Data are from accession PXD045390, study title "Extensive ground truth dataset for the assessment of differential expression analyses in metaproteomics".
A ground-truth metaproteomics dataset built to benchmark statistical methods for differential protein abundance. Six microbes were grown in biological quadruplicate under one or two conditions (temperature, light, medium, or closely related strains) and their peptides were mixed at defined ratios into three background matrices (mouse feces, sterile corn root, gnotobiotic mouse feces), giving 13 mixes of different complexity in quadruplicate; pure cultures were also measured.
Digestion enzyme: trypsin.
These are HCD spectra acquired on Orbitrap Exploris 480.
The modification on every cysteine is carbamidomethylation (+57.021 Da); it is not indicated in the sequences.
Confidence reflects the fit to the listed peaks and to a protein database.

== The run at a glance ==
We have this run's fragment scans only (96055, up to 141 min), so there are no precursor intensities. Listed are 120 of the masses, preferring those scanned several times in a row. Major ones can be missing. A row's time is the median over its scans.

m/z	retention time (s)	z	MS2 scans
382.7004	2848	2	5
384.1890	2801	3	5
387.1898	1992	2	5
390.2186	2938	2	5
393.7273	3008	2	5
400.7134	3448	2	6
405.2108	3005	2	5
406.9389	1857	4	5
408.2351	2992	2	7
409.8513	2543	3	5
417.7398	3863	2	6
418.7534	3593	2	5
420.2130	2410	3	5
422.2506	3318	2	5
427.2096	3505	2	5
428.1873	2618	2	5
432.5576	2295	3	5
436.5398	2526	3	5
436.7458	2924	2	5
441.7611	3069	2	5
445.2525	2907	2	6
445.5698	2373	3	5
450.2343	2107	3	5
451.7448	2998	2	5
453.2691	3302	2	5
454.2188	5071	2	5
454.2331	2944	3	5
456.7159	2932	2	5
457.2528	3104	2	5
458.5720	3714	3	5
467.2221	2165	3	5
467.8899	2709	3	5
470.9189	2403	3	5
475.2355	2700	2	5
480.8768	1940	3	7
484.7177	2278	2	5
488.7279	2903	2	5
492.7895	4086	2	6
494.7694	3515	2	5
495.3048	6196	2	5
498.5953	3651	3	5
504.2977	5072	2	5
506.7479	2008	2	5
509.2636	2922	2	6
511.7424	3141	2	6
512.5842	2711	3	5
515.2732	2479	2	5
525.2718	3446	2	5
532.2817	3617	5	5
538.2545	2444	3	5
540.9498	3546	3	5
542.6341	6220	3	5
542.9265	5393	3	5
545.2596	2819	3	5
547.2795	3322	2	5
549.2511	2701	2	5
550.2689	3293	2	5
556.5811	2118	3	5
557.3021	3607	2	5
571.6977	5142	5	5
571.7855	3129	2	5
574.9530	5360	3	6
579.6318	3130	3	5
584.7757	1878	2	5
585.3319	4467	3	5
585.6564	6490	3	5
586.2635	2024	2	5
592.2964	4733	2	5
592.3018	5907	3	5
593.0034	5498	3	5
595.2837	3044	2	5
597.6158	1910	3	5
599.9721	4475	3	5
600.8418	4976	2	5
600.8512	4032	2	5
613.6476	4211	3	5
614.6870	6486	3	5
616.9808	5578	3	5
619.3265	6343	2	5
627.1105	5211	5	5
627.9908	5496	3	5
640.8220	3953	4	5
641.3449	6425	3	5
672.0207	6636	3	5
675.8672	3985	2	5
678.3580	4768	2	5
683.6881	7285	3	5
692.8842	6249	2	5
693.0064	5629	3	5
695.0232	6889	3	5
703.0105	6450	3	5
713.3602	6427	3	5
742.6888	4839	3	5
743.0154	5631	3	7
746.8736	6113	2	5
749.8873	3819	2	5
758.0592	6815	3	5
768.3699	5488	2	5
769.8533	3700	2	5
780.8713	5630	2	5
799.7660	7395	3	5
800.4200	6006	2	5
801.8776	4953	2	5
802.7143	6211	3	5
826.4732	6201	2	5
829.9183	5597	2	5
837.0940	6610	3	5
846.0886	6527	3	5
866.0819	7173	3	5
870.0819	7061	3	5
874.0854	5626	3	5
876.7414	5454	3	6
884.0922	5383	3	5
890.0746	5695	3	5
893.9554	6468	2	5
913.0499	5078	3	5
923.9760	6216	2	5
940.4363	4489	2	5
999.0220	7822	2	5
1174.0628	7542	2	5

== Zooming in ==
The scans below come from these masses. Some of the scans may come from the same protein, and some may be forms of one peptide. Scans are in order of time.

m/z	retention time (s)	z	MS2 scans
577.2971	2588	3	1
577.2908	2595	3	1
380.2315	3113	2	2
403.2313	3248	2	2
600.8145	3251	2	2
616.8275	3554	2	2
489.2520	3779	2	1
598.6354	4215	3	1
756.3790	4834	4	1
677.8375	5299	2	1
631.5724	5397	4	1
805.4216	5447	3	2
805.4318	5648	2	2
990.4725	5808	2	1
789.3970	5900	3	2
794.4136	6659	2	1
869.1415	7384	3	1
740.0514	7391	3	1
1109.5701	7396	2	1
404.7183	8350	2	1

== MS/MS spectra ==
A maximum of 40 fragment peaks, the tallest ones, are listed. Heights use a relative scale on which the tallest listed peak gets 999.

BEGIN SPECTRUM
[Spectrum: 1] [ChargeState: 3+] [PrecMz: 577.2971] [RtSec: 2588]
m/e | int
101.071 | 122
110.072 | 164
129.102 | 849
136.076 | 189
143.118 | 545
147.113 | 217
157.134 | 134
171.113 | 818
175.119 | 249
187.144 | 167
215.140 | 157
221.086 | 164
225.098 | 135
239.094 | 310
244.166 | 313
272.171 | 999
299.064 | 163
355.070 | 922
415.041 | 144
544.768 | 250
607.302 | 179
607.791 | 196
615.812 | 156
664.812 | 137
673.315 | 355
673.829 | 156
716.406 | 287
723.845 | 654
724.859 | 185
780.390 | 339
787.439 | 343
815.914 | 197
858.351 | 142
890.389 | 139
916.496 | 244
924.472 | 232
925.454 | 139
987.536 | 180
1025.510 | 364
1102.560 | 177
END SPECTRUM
Annotated peaks: y1 175.119 | y2 272.171 | y6 716.406 | y7 787.439 | y8 916.496 | y9 987.536 | y10 1102.560 | y11^2 615.812 | y12^2 673.315 | y13^2 723.845 | y14^2 780.390 | y15^2 815.914 | b2 171.113 | y11-NH3^2 607.302 | y12-NH3^2 664.812 | a2 143.118 | internal IT-CO 187.144 | internal IT 215.140 | imm(Q) 101.071
Ranked matches:
1) VAITDQDAEASQTKPR (firm)

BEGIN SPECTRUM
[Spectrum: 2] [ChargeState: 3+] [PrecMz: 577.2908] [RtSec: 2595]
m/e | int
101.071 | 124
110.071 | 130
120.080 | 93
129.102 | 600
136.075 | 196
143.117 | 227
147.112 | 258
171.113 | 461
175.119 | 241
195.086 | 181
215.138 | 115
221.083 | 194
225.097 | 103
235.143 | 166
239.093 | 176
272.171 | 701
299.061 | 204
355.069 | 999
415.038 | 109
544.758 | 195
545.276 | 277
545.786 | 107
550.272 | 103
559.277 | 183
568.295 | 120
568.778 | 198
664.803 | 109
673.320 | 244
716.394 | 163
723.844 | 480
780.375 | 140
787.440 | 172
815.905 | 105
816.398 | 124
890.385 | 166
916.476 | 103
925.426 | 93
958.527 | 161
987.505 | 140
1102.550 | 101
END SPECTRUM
The same precursor as scan 1 and at about the same time. Shared peaks include scan 1's y1, y2, y7, y8, y10, y12^2, y13^2 and y15^2.
Annotated peaks: y1 175.119 | y2 272.171 | y7 787.440 | y8 916.476 | y10 1102.550 | y12^2 673.320 | y13^2 723.844 | y15^2 815.905 | b2 171.113 | y12-NH3^2 664.803 | b9-H2O 925.426 | a2 143.117 | imm(Q) 101.071
Ranked matches:
1) VAITDQDAEASQTKPR (good)

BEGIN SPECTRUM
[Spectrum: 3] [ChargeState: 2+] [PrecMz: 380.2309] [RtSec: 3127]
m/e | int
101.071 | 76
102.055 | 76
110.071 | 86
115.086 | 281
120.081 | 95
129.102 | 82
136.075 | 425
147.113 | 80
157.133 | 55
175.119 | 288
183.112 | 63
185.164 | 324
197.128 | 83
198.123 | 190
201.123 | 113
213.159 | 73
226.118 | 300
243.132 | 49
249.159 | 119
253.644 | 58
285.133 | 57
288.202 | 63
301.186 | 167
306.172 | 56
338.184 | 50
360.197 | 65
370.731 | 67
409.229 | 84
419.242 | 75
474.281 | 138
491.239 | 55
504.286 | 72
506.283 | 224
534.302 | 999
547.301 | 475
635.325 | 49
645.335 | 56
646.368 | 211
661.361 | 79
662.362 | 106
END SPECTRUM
Annotated peaks: y1 175.119 | y2 288.202 | y3 419.242 | y5 547.301 | y6 646.368 | b2 213.159 | a2 185.164
Ranked matches:
1) LVAGMIR (fair)

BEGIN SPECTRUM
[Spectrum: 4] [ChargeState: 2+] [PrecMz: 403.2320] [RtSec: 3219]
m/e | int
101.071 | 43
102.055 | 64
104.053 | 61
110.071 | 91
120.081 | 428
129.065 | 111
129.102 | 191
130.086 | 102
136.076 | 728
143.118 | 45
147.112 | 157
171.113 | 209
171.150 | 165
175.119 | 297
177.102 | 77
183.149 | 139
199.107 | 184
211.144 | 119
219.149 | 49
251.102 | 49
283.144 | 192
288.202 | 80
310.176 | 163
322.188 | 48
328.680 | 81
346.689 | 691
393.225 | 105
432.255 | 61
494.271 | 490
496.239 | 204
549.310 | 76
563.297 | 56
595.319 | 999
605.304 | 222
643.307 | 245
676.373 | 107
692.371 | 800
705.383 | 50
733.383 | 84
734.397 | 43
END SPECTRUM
Annotated peaks: y1 175.119 | y2 322.188 | y3 393.225 | y4 494.271 | y5 595.319 | y6 692.371 | y6^2 346.689 | b2 211.144 | a2 183.149 | internal PT-CO 171.113 | internal PT 199.107 | imm(F) 120.081
Ranked matches:
1) IPTTAFR (firm)

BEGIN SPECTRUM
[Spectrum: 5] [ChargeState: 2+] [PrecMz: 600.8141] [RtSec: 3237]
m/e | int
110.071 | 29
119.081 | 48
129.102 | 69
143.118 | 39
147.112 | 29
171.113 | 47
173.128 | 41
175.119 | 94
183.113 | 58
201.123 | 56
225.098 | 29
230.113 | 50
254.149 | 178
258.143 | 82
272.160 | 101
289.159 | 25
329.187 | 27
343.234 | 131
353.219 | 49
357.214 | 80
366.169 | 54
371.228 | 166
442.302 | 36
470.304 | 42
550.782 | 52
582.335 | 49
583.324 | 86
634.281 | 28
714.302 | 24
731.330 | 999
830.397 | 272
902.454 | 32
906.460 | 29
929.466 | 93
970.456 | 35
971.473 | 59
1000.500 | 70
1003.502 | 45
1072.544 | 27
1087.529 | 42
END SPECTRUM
Annotated peaks: y1 175.119 | y2 289.159 | y5 634.281 | y6 731.330 | y6^2 366.169 | y7 830.397 | y8 929.466 | y9 1000.500 | y10 1087.529 | b2 201.123 | b3 272.160 | b4 371.228 | y6-NH3 714.302 | b2-H2O 183.113 | b3-H2O 254.149 | b4-H2O 353.219 | a2 173.128 | a4 343.234 | internal AV-CO 143.118 | internal AV 171.113 | internal SAV 258.143 | internal SAVV 357.214
Ranked matches:
1) LSAVVPSEENR (firm)

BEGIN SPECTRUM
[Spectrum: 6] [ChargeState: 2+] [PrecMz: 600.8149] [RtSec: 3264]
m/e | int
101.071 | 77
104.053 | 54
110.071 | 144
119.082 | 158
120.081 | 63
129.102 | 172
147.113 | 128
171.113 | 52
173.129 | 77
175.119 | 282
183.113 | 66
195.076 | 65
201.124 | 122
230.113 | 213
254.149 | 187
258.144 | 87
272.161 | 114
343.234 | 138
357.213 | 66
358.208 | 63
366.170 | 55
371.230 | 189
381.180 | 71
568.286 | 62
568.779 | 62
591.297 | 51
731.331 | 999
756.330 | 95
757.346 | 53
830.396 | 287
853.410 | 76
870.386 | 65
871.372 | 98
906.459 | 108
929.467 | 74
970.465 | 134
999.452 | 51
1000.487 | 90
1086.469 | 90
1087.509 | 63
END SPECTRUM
Same precursor as scan 5 and at about the same time. The peaks in common include that scan's b2, b3, b4, y1, y6, y6^2, y7 and y8.
Annotated peaks: y1 175.119 | y6 731.331 | y6^2 366.170 | y7 830.396 | y8 929.467 | b2 201.124 | b3 272.161 | b4 371.230 | b2-H2O 183.113 | b3-H2O 254.149 | a2 173.129 | a4 343.234 | internal AV 171.113 | internal SAV 258.144 | internal SAVV 357.213
Ranked matches:
1) LSAVVPSEENR (firm)

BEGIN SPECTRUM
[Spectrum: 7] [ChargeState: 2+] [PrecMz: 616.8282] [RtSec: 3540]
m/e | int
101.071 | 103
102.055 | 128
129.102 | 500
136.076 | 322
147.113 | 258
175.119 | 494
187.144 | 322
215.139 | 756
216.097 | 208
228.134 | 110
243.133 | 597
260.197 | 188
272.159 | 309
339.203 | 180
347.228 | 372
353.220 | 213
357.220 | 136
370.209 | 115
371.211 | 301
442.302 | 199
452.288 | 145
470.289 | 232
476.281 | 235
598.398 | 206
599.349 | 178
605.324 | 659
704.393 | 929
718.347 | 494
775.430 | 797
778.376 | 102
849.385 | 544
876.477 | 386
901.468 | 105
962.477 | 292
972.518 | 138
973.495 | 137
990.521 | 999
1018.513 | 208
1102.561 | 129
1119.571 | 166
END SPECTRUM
Annotated peaks: y1 175.119 | y4 476.281 | y5 605.324 | y6 704.393 | y7 775.430 | y8 876.477 | y9 990.521 | y10 1119.571 | b2 243.133 | y3-H2O 357.220 | y9-H2O 972.518 | y9-NH3 973.495 | a2 215.139 | internal NT 216.097 | imm(E) 102.055
Ranked matches:
1) LENTAVETLSR (firm)
Looks chimeric with: TGIIMGSGGPSTR/2 at m/z 617.32, with b3 272.159 | y8 718.347 | y9 849.385 | y10 962.477

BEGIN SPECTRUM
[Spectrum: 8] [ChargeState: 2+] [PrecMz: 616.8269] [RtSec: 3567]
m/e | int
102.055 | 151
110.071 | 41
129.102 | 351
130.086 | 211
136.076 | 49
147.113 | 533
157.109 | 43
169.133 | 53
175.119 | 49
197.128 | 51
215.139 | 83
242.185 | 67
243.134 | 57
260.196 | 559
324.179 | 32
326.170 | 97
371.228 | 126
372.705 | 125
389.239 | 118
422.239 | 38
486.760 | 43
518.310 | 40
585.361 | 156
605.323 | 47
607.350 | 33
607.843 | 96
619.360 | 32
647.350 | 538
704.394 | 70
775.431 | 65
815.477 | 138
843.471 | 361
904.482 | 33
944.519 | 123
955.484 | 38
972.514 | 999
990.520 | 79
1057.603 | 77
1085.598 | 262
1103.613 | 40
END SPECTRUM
The same precursor as scan 7 and at about the same time. Recurring here: that scan's b2, y1, y5, y6, y7 and y9.
Annotated peaks: y1 175.119 | y5 605.323 | y6 704.394 | y7 775.431 | y9 990.520 | b2 243.134 | y1-H2O 157.109 | y9-H2O 972.514 | y9-H2O^2 486.760 | a2 215.139 | imm(E) 102.055
Ranked matches:
1) LENTAVETLSR (firm)
Looks chimeric with: RVVYEPVELK/2 at m/z 616.35, with y1 147.113 | y2 260.196 | y3 389.239 | b4 518.310 | y5 585.361 | b5 647.350 | b7 843.471 | b9 1085.598

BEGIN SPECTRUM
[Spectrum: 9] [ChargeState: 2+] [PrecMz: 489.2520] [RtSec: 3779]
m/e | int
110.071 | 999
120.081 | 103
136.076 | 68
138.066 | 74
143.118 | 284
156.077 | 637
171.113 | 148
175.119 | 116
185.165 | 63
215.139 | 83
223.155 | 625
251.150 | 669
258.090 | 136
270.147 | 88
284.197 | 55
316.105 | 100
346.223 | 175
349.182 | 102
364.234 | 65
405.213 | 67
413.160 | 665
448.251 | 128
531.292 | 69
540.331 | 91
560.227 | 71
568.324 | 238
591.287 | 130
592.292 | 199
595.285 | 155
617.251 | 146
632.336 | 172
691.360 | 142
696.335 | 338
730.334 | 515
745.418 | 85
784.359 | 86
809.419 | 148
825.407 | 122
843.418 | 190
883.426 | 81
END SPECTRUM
Annotated peaks: none
Ranked matches: unknown

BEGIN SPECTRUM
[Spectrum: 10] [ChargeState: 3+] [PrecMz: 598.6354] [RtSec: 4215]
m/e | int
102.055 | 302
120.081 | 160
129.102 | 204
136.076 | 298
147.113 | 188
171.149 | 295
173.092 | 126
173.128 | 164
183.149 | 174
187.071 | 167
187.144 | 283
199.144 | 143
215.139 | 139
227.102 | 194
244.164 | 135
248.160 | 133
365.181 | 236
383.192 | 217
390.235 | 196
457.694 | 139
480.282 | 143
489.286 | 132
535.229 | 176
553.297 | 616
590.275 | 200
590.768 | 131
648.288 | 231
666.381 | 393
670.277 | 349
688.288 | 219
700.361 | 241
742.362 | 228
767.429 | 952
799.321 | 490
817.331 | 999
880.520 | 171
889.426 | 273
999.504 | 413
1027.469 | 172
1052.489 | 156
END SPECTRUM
Annotated peaks: y1 147.113 | y2 248.160 | y4 390.235 | y5 553.297 | y6 666.381 | y7 767.429 | y8 880.520 | y9^2 489.286 | b6 688.288 | b7 817.331 | b8^2 457.694 | b9 1027.469 | y1-H2O 129.102 | y9-H2O^2 480.282 | b6-H2O 670.277 | b7-H2O 799.321 | a1 102.055 | internal AT 173.092 | internal AD 187.071 | internal LT-CO 187.144 | internal LT 215.139 | internal EP 227.102 | imm(Y) 136.076
Ranked matches:
1) ETDRADEPLTIYAATK (firm)

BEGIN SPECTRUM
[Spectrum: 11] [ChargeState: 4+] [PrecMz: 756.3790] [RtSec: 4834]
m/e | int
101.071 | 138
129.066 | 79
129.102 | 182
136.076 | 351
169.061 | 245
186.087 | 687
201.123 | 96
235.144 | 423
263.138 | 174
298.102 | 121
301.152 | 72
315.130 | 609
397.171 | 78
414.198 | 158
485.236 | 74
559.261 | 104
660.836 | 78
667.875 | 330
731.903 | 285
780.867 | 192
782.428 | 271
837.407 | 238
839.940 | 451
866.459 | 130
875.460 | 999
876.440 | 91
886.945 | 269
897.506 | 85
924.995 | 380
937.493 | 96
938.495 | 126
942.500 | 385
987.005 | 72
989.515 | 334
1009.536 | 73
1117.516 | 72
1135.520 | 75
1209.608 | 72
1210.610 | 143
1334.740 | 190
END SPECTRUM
Annotated peaks: none
Ranked matches: none found

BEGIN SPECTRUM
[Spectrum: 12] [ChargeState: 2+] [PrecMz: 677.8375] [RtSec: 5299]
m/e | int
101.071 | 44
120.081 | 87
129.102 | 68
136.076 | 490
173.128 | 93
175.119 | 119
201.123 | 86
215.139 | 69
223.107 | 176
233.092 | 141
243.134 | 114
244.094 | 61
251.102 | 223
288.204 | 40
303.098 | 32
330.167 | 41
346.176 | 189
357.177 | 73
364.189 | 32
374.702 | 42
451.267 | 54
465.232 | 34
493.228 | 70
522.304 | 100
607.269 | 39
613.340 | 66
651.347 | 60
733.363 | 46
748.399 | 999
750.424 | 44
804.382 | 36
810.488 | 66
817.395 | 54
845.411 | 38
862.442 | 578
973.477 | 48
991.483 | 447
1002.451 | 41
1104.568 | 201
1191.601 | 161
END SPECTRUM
Annotated peaks: y1 175.119 | y2 288.204 | y3 451.267 | y4 522.304 | y5 651.347 | y6 748.399 | y6^2 374.702 | y7 862.442 | y8 991.483 | y9 1104.568 | y10 1191.601 | b2 251.102 | b3 364.189 | b4 493.228 | b5 607.269 | y7-NH3 845.411 | y8-H2O 973.477 | b2-H2O 233.092 | b3-H2O 346.176 | a2 223.107 | a4 465.232 | internal SL-CO 173.128 | internal SL 201.123 | internal LE-CO 215.139 | internal LE 243.134 | internal EN 244.094 | internal SLE 330.167 | internal LEN 357.177 | imm(Y) 136.076
Ranked matches:
1) YSLENPEAYLR (firm)

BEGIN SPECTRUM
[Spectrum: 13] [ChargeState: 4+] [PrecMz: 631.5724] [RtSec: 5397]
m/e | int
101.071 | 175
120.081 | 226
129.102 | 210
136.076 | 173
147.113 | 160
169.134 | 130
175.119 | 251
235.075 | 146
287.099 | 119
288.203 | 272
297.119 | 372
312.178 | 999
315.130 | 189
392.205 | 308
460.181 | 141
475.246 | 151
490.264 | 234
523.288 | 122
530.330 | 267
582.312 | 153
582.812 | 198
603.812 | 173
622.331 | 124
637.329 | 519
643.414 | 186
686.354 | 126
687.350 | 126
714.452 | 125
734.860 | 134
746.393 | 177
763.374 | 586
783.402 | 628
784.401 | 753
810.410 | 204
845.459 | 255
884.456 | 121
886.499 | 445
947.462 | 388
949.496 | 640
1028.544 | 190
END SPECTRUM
Annotated peaks: y1 147.113 | y4 523.288 | y5 686.354 | y6 783.402 | y6^2 392.205 | y7 884.456 | b8 949.496 | b8^2 475.246 | b11^2 603.812 | b13^2 734.860 | b14^2 763.374 | y1-H2O 129.102 | y8-H2O^2 490.264 | b5-NH3^2 312.178 | internal QEG-H2O 297.119 | internal QEG 315.130 | imm(Q) 101.071 | imm(F) 120.081 | imm(Y) 136.076 | y6 iso1 784.401
Ranked matches:
1) RLLQEGHDVTGFDGLTPYYNVK picked at isotope +1 (good)

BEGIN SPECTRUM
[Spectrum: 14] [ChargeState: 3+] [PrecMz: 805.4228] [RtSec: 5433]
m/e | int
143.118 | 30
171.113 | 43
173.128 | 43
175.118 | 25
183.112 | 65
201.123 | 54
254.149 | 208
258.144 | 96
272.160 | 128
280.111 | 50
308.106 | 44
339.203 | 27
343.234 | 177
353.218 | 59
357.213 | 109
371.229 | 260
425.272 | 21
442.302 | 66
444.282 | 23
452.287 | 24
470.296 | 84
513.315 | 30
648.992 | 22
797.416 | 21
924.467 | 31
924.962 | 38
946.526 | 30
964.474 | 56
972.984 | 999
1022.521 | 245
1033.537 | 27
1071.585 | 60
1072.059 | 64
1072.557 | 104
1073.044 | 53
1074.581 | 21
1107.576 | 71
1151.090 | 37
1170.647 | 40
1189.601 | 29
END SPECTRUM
Relative to scan 6, this peptide measures about 1213.63 Da heavier. Shared peaks include scan 6's b2, b3, b4 and y1. Shifted by that mass, divided by the ion's charge: scan 6's y6^2 to 972.984 (y17^2 here).
Annotated peaks: y1 175.118 | y16^2 924.467 | y17^2 972.984 | y18^2 1022.521 | y19^2 1072.059 | y20^2 1107.576 | y21^2 1151.090 | b2 201.123 | b3 272.160 | b4 371.229 | b5 470.296 | y17-NH3^2 964.474 | b2-H2O 183.112 | b3-H2O 254.149 | b4-H2O 353.218 | b5-H2O 452.287 | a2 173.128 | a4 343.234 | a5 442.302 | internal AV-CO 143.118 | internal AV 171.113 | internal SAV 258.144 | internal SAVV 357.213 | y16^2 iso1 924.962 | y19^2 iso1 1072.557
Ranked matches:
1) LSAVVPSEENRLENTAVETLSR (good)

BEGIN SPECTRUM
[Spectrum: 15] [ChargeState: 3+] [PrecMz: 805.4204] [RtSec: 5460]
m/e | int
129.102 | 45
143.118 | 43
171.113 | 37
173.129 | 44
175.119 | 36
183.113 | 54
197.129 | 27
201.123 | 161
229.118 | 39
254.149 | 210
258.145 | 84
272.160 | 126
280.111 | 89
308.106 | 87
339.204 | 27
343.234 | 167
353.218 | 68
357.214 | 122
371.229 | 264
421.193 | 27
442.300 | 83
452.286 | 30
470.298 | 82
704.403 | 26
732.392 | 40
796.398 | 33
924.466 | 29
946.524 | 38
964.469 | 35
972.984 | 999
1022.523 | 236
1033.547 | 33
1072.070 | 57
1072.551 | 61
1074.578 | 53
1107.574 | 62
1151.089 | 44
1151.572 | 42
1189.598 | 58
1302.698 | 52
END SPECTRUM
Same precursor as scan 14 and at about the same time. The peaks in common include scan 14's b5, y1, y16^2, y17^2, y18^2, y19^2, y20^2 and y21^2.
Annotated peaks: y1 175.119 | y6 704.403 | y16^2 924.466 | y17^2 972.984 | y18^2 1022.523 | y19^2 1072.070 | y20^2 1107.574 | y21^2 1151.089 | b2 201.123 | b3 272.160 | b4 371.229 | b5 470.298 | y17-NH3^2 964.469 | b2-H2O 183.113 | b3-H2O 254.149 | b4-H2O 353.218 | b5-H2O 452.286 | a2 173.129 | a4 343.234 | a5 442.300 | internal AV-CO 143.118 | internal AV 171.113 | internal VP 197.129 | internal VE 229.118 | internal SAV 258.145 | internal SAVV 357.214
Ranked matches:
1) LSAVVPSEENRLENTAVETLSR (good)

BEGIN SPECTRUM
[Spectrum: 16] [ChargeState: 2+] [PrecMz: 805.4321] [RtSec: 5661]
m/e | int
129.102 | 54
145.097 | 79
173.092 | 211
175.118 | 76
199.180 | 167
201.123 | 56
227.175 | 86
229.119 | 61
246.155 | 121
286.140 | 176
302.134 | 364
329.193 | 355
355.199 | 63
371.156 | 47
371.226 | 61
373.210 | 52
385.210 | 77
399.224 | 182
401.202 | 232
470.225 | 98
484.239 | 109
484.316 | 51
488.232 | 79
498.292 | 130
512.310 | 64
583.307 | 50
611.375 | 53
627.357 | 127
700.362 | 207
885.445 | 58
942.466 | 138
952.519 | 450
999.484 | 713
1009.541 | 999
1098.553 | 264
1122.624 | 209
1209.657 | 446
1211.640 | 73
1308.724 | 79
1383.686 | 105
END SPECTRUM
Annotated peaks: y1 175.118 | y2 246.155 | y6 700.362 | y8 885.445 | y9 942.466 | y10 999.484 | y11 1098.553 | y12 1211.640 | y14 1383.686 | b2 227.175 | b4 399.224 | b5 512.310 | b6 611.375 | a2 199.180 | a4 371.226 | a5 484.316 | internal IGD 286.140 | internal GDLV 385.210
Ranked matches:
1) LIGDLVGGGQPEIDAR (firm)
Looks chimeric with: TAEVSIGPLDQGLPGR/2 at m/z 805.43, with b2 173.092 | b3 302.134 | y3 329.193 | b4 401.202 | b5 488.232 | y6 627.357 | y9 952.519 | y10 1009.541 | y11 1122.624 | y12 1209.657 | y13 1308.724

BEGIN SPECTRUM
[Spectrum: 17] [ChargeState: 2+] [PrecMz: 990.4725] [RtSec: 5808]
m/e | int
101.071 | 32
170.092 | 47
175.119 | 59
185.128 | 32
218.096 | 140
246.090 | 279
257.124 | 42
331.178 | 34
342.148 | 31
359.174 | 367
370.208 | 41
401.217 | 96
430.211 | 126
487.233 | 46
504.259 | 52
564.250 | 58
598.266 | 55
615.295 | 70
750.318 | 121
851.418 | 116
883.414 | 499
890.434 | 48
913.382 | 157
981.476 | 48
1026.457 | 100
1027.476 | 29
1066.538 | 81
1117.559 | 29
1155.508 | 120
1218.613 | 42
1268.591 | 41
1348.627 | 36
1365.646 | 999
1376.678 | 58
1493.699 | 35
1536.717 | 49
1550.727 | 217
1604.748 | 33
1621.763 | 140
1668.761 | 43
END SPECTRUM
Annotated peaks: y1 175.119 | y5 564.250 | y7 750.318 | y8 913.382 | y9 1026.457 | y10 1155.508 | y11 1268.591 | y12 1365.646 | y13 1493.699 | y14 1550.727 | y15 1621.763 | b2 246.090 | b3 359.174 | b4 430.211 | b5 487.233 | b6 615.295 | y12-NH3 1348.627 | y15-NH3 1604.748 | b3-NH3 342.148 | b6-NH3 598.266 | a2 218.096 | a3 331.178 | internal LA 185.128 | internal AGQ 257.124 | internal LAGQ 370.208 | imm(Q) 101.071
Ranked matches:
1) NMLAGQPIEIYGEGNMSR (firm)
Looks chimeric with: EWQCGTTQVDFNLPER/2 at m/z 990.45, with y3 401.217 | y7 890.434 | y9 1117.559 | y10 1218.613 | y12 1376.678 | y13 1536.717

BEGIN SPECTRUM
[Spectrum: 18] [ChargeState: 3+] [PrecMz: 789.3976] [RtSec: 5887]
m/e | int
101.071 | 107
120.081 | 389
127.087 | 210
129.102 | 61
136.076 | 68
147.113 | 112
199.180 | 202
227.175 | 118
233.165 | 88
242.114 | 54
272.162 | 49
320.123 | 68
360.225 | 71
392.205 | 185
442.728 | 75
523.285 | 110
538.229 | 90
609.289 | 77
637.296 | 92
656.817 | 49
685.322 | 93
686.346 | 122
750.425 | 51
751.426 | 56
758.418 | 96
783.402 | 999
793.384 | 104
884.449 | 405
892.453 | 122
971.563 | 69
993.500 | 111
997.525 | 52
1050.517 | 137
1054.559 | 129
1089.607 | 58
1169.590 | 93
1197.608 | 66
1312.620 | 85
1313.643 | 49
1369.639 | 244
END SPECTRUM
Annotated peaks: y1 147.113 | y3 360.225 | y4 523.285 | y5 686.346 | y6 783.402 | y6^2 392.205 | y7 884.449 | y7^2 442.728 | y8 997.525 | y9 1054.559 | y10 1169.590 | b2 227.175 | b7 793.384 | b8 892.453 | b9 993.500 | b10 1050.517 | b11 1197.608 | b12 1312.620 | b12^2 656.817 | b13 1369.639 | b13^2 685.322 | y1-H2O 129.102 | a2 199.180 | internal GLT 272.162 | internal GFD 320.123 | internal PYYN 538.229 | internal PYYNV 637.296 | imm(Q) 101.071 | imm(F) 120.081 | imm(Y) 136.076
Ranked matches:
1) LLQEGHDVTGFDGLTPYYNVK (firm)

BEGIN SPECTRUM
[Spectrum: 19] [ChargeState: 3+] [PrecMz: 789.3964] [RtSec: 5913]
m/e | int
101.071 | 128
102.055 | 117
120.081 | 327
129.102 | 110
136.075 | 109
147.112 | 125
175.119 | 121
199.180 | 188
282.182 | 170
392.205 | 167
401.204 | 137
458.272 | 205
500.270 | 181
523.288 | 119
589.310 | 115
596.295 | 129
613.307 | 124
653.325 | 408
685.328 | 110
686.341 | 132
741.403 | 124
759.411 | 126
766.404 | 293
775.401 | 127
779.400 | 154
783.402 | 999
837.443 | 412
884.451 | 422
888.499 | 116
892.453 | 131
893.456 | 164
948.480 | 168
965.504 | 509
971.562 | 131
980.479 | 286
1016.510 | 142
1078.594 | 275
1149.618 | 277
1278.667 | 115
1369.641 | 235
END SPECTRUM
The same precursor as scan 18 and at about the same time. Recurring here: scan 18's b13, b13^2, y1, y4, y5, y6, y6^2 and y7.
Annotated peaks: y1 147.112 | y4 523.288 | y5 686.341 | y6 783.402 | y6^2 392.205 | y7 884.451 | b8 892.453 | b13 1369.641 | b13^2 685.328 | y1-H2O 129.102 | a2 199.180 | imm(Q) 101.071 | imm(E) 102.055 | imm(F) 120.081 | imm(Y) 136.075
Ranked matches:
1) LLQEGHDVTGFDGLTPYYNVK (good)

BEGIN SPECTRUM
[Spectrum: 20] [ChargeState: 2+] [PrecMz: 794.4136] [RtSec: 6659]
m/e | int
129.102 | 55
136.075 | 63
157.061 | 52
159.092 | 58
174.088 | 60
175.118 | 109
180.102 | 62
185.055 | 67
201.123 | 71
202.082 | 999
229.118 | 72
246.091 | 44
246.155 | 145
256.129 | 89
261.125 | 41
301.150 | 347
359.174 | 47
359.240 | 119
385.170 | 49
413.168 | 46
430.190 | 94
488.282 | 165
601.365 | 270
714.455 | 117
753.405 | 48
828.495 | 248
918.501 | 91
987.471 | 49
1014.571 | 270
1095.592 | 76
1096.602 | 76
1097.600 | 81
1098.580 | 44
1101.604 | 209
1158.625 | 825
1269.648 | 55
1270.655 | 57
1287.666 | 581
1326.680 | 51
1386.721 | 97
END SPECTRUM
Annotated peaks: y1 175.118 | y2 246.155 | y3 359.240 | y4 488.282 | y5 601.365 | y6 714.455 | y7 828.495 | y8 1014.571 | y9 1101.604 | y10 1158.625 | y11 1287.666 | b2 202.082 | b3 301.150 | b4 430.190 | y11-H2O 1269.648 | b2-NH3 185.055 | b4-NH3 413.168 | a2 174.088 | internal VE-CO 201.123 | internal VE 229.118 | imm(W) 159.092 | y11-H2O iso1 1270.655
Ranked matches:
1) SNVEGSWNILEIAR (firm)

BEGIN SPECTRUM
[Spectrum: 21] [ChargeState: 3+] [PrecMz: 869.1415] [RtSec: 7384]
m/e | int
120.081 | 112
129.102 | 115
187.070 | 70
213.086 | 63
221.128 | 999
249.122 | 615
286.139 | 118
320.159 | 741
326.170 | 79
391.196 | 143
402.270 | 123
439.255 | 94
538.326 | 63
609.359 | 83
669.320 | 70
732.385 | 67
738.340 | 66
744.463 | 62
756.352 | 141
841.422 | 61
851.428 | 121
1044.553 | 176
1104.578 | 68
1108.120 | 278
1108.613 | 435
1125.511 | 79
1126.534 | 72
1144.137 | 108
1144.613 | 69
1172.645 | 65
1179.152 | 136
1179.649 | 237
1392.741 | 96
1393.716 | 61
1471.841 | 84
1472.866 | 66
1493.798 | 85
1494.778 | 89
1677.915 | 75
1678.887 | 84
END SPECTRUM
Annotated peaks: y4 402.270 | y10 1044.553 | y11 1172.645 | y13 1392.741 | y14 1493.798 | y16 1677.915 | y21^2 1108.120 | y23^2 1179.152 | b2 249.122 | b3 320.159 | b4 391.196 | y1-H2O 129.102 | a2 221.128 | internal PD 213.086 | internal PDL 326.170 | internal PDLL 439.255 | internal PDLLV 538.326 | internal PDLLVA 609.359 | imm(F) 120.081 | y21^2 iso1 1108.613 | y23^2 iso1 1179.649
Ranked matches:
1) TFAAPDLLVALTGYKPDTTLDVGVK (good)

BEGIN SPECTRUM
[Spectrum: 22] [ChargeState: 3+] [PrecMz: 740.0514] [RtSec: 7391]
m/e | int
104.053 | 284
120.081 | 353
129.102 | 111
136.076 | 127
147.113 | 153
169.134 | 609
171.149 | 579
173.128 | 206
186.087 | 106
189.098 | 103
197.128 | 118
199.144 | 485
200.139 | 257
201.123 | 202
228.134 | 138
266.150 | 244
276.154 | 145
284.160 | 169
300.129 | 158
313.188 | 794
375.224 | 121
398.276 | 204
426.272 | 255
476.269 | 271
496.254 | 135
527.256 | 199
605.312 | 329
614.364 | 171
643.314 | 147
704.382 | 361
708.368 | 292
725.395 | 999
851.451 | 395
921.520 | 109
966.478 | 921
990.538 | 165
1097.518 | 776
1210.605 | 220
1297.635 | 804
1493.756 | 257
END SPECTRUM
Annotated peaks: y1 147.113 | y2 276.154 | y3 375.224 | y4 476.269 | y5 605.312 | y6 704.382 | y7 851.451 | y8 966.478 | y9 1097.518 | y10 1210.605 | y11 1297.635 | y13 1493.756 | b2 199.144 | b3 313.188 | b4 426.272 | b8 725.395 | b10 921.520 | y1-H2O 129.102 | b8-NH3 708.368 | b11-H2O 990.538 | a2 171.149 | a4 398.276 | internal PV-CO 169.134 | internal SL-CO 173.128 | internal GQ 186.087 | internal PV 197.128 | internal NI-CO 200.139 | internal SL 201.123 | internal NI 228.134 | internal PVS-H2O 266.150 | internal PVS 284.160 | internal GGGQ 300.129 | internal PVSLMD 643.314 | imm(M) 104.053 | imm(F) 120.081
Ranked matches:
1) VVNIGGGQPVSLMDFVETVEK (firm)

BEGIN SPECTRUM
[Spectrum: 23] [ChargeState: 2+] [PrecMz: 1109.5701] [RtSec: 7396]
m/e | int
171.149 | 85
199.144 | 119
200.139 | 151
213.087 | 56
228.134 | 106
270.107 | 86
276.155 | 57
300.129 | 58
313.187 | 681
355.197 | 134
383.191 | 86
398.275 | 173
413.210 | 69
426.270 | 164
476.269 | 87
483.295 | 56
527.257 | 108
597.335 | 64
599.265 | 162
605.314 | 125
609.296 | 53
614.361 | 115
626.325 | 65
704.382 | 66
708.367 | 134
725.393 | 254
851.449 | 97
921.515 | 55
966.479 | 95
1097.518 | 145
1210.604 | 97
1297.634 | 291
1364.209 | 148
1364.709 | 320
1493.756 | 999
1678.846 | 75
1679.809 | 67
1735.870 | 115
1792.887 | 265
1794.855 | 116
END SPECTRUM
The same neutral mass as scan 22, in a different charge state and at about the same time. Recurring here: scan 22's y5, y6, y7, y8, y9, y10, y11 and y13.
Annotated peaks: y2 276.155 | y4 476.269 | y5 605.314 | y6 704.382 | y7 851.449 | y8 966.479 | y9 1097.518 | y10 1210.604 | y11 1297.634 | y13 1493.756 | y15 1678.846 | y16 1735.870 | y17 1792.887 | b2 199.144 | b3 313.187 | b4 426.270 | b5 483.295 | b7 597.335 | b8 725.393 | b10 921.515 | b8-NH3 708.367 | a2 171.149 | a4 398.275 | internal NI-CO 200.139 | internal NI 228.134 | internal GGGQ 300.129
Ranked matches:
1) VVNIGGGQPVSLMDFVETVEK (firm)

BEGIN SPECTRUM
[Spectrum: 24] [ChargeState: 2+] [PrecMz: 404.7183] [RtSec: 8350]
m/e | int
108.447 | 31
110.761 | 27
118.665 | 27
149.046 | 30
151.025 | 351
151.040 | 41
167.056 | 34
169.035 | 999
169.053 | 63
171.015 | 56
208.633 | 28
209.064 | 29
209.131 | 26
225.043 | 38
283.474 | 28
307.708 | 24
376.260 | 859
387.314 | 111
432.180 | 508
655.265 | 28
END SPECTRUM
Annotated peaks: none
Ranked matches: not identified

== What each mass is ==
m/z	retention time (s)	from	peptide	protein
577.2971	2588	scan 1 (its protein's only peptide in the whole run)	VAITDQDAEASQTKPR	HTH-type transcriptional regulator TtuA (Q1MJU9) (rests on one peptide)
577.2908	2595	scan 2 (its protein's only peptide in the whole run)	VAITDQDAEASQTKPR	HTH-type transcriptional regulator TtuA (Q1MJU9) (rests on one peptide)
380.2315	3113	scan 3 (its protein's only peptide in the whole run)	LVAGMIR (uncertain)	dnaE, if the peptide is right (rests on one peptide)
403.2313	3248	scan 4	IPTTAFR	lspL
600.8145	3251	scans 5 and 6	LSAVVPSEENR	lspL
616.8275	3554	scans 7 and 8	LENTAVETLSR	lspL
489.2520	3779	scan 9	unassigned	-
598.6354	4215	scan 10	ETDRADEPLTIYAATK	lspL
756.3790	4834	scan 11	unassigned	-
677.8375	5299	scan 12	YSLENPEAYLR	lspL
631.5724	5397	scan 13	RLLQEGHDVTGFDGLTPYYNVK picked at isotope +1	lspL
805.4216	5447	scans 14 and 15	LSAVVPSEENRLENTAVETLSR	lspL
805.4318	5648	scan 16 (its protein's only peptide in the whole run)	LIGDLVGGGQPEIDAR	dadA (rests on one peptide)
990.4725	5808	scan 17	NMLAGQPIEIYGEGNMSR	lspL
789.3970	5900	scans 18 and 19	LLQEGHDVTGFDGLTPYYNVK	lspL
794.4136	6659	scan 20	SNVEGSWNILEIAR	lspL
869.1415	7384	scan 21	TFAAPDLLVALTGYKPDTTLDVGVK	lspL
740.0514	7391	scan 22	VVNIGGGQPVSLMDFVETVEK	lspL
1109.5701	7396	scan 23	VVNIGGGQPVSLMDFVETVEK	lspL
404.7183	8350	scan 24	unassigned	-

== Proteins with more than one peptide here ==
- Scans 4, 5, 6, 7, 8, 10, 12, 13, 14, 15, 17, 18, 19, 20, 21, 22 and 23: 12 peptides of UDP-glucuronate 5'-epimerase (lspL, Q1MD13, Rhizobium johnstonii). These scans cover residues 19-40, 91-115, 141-156, 172-178, 199-216, 231-252, 258-278 and 299-323 of its 338 residues.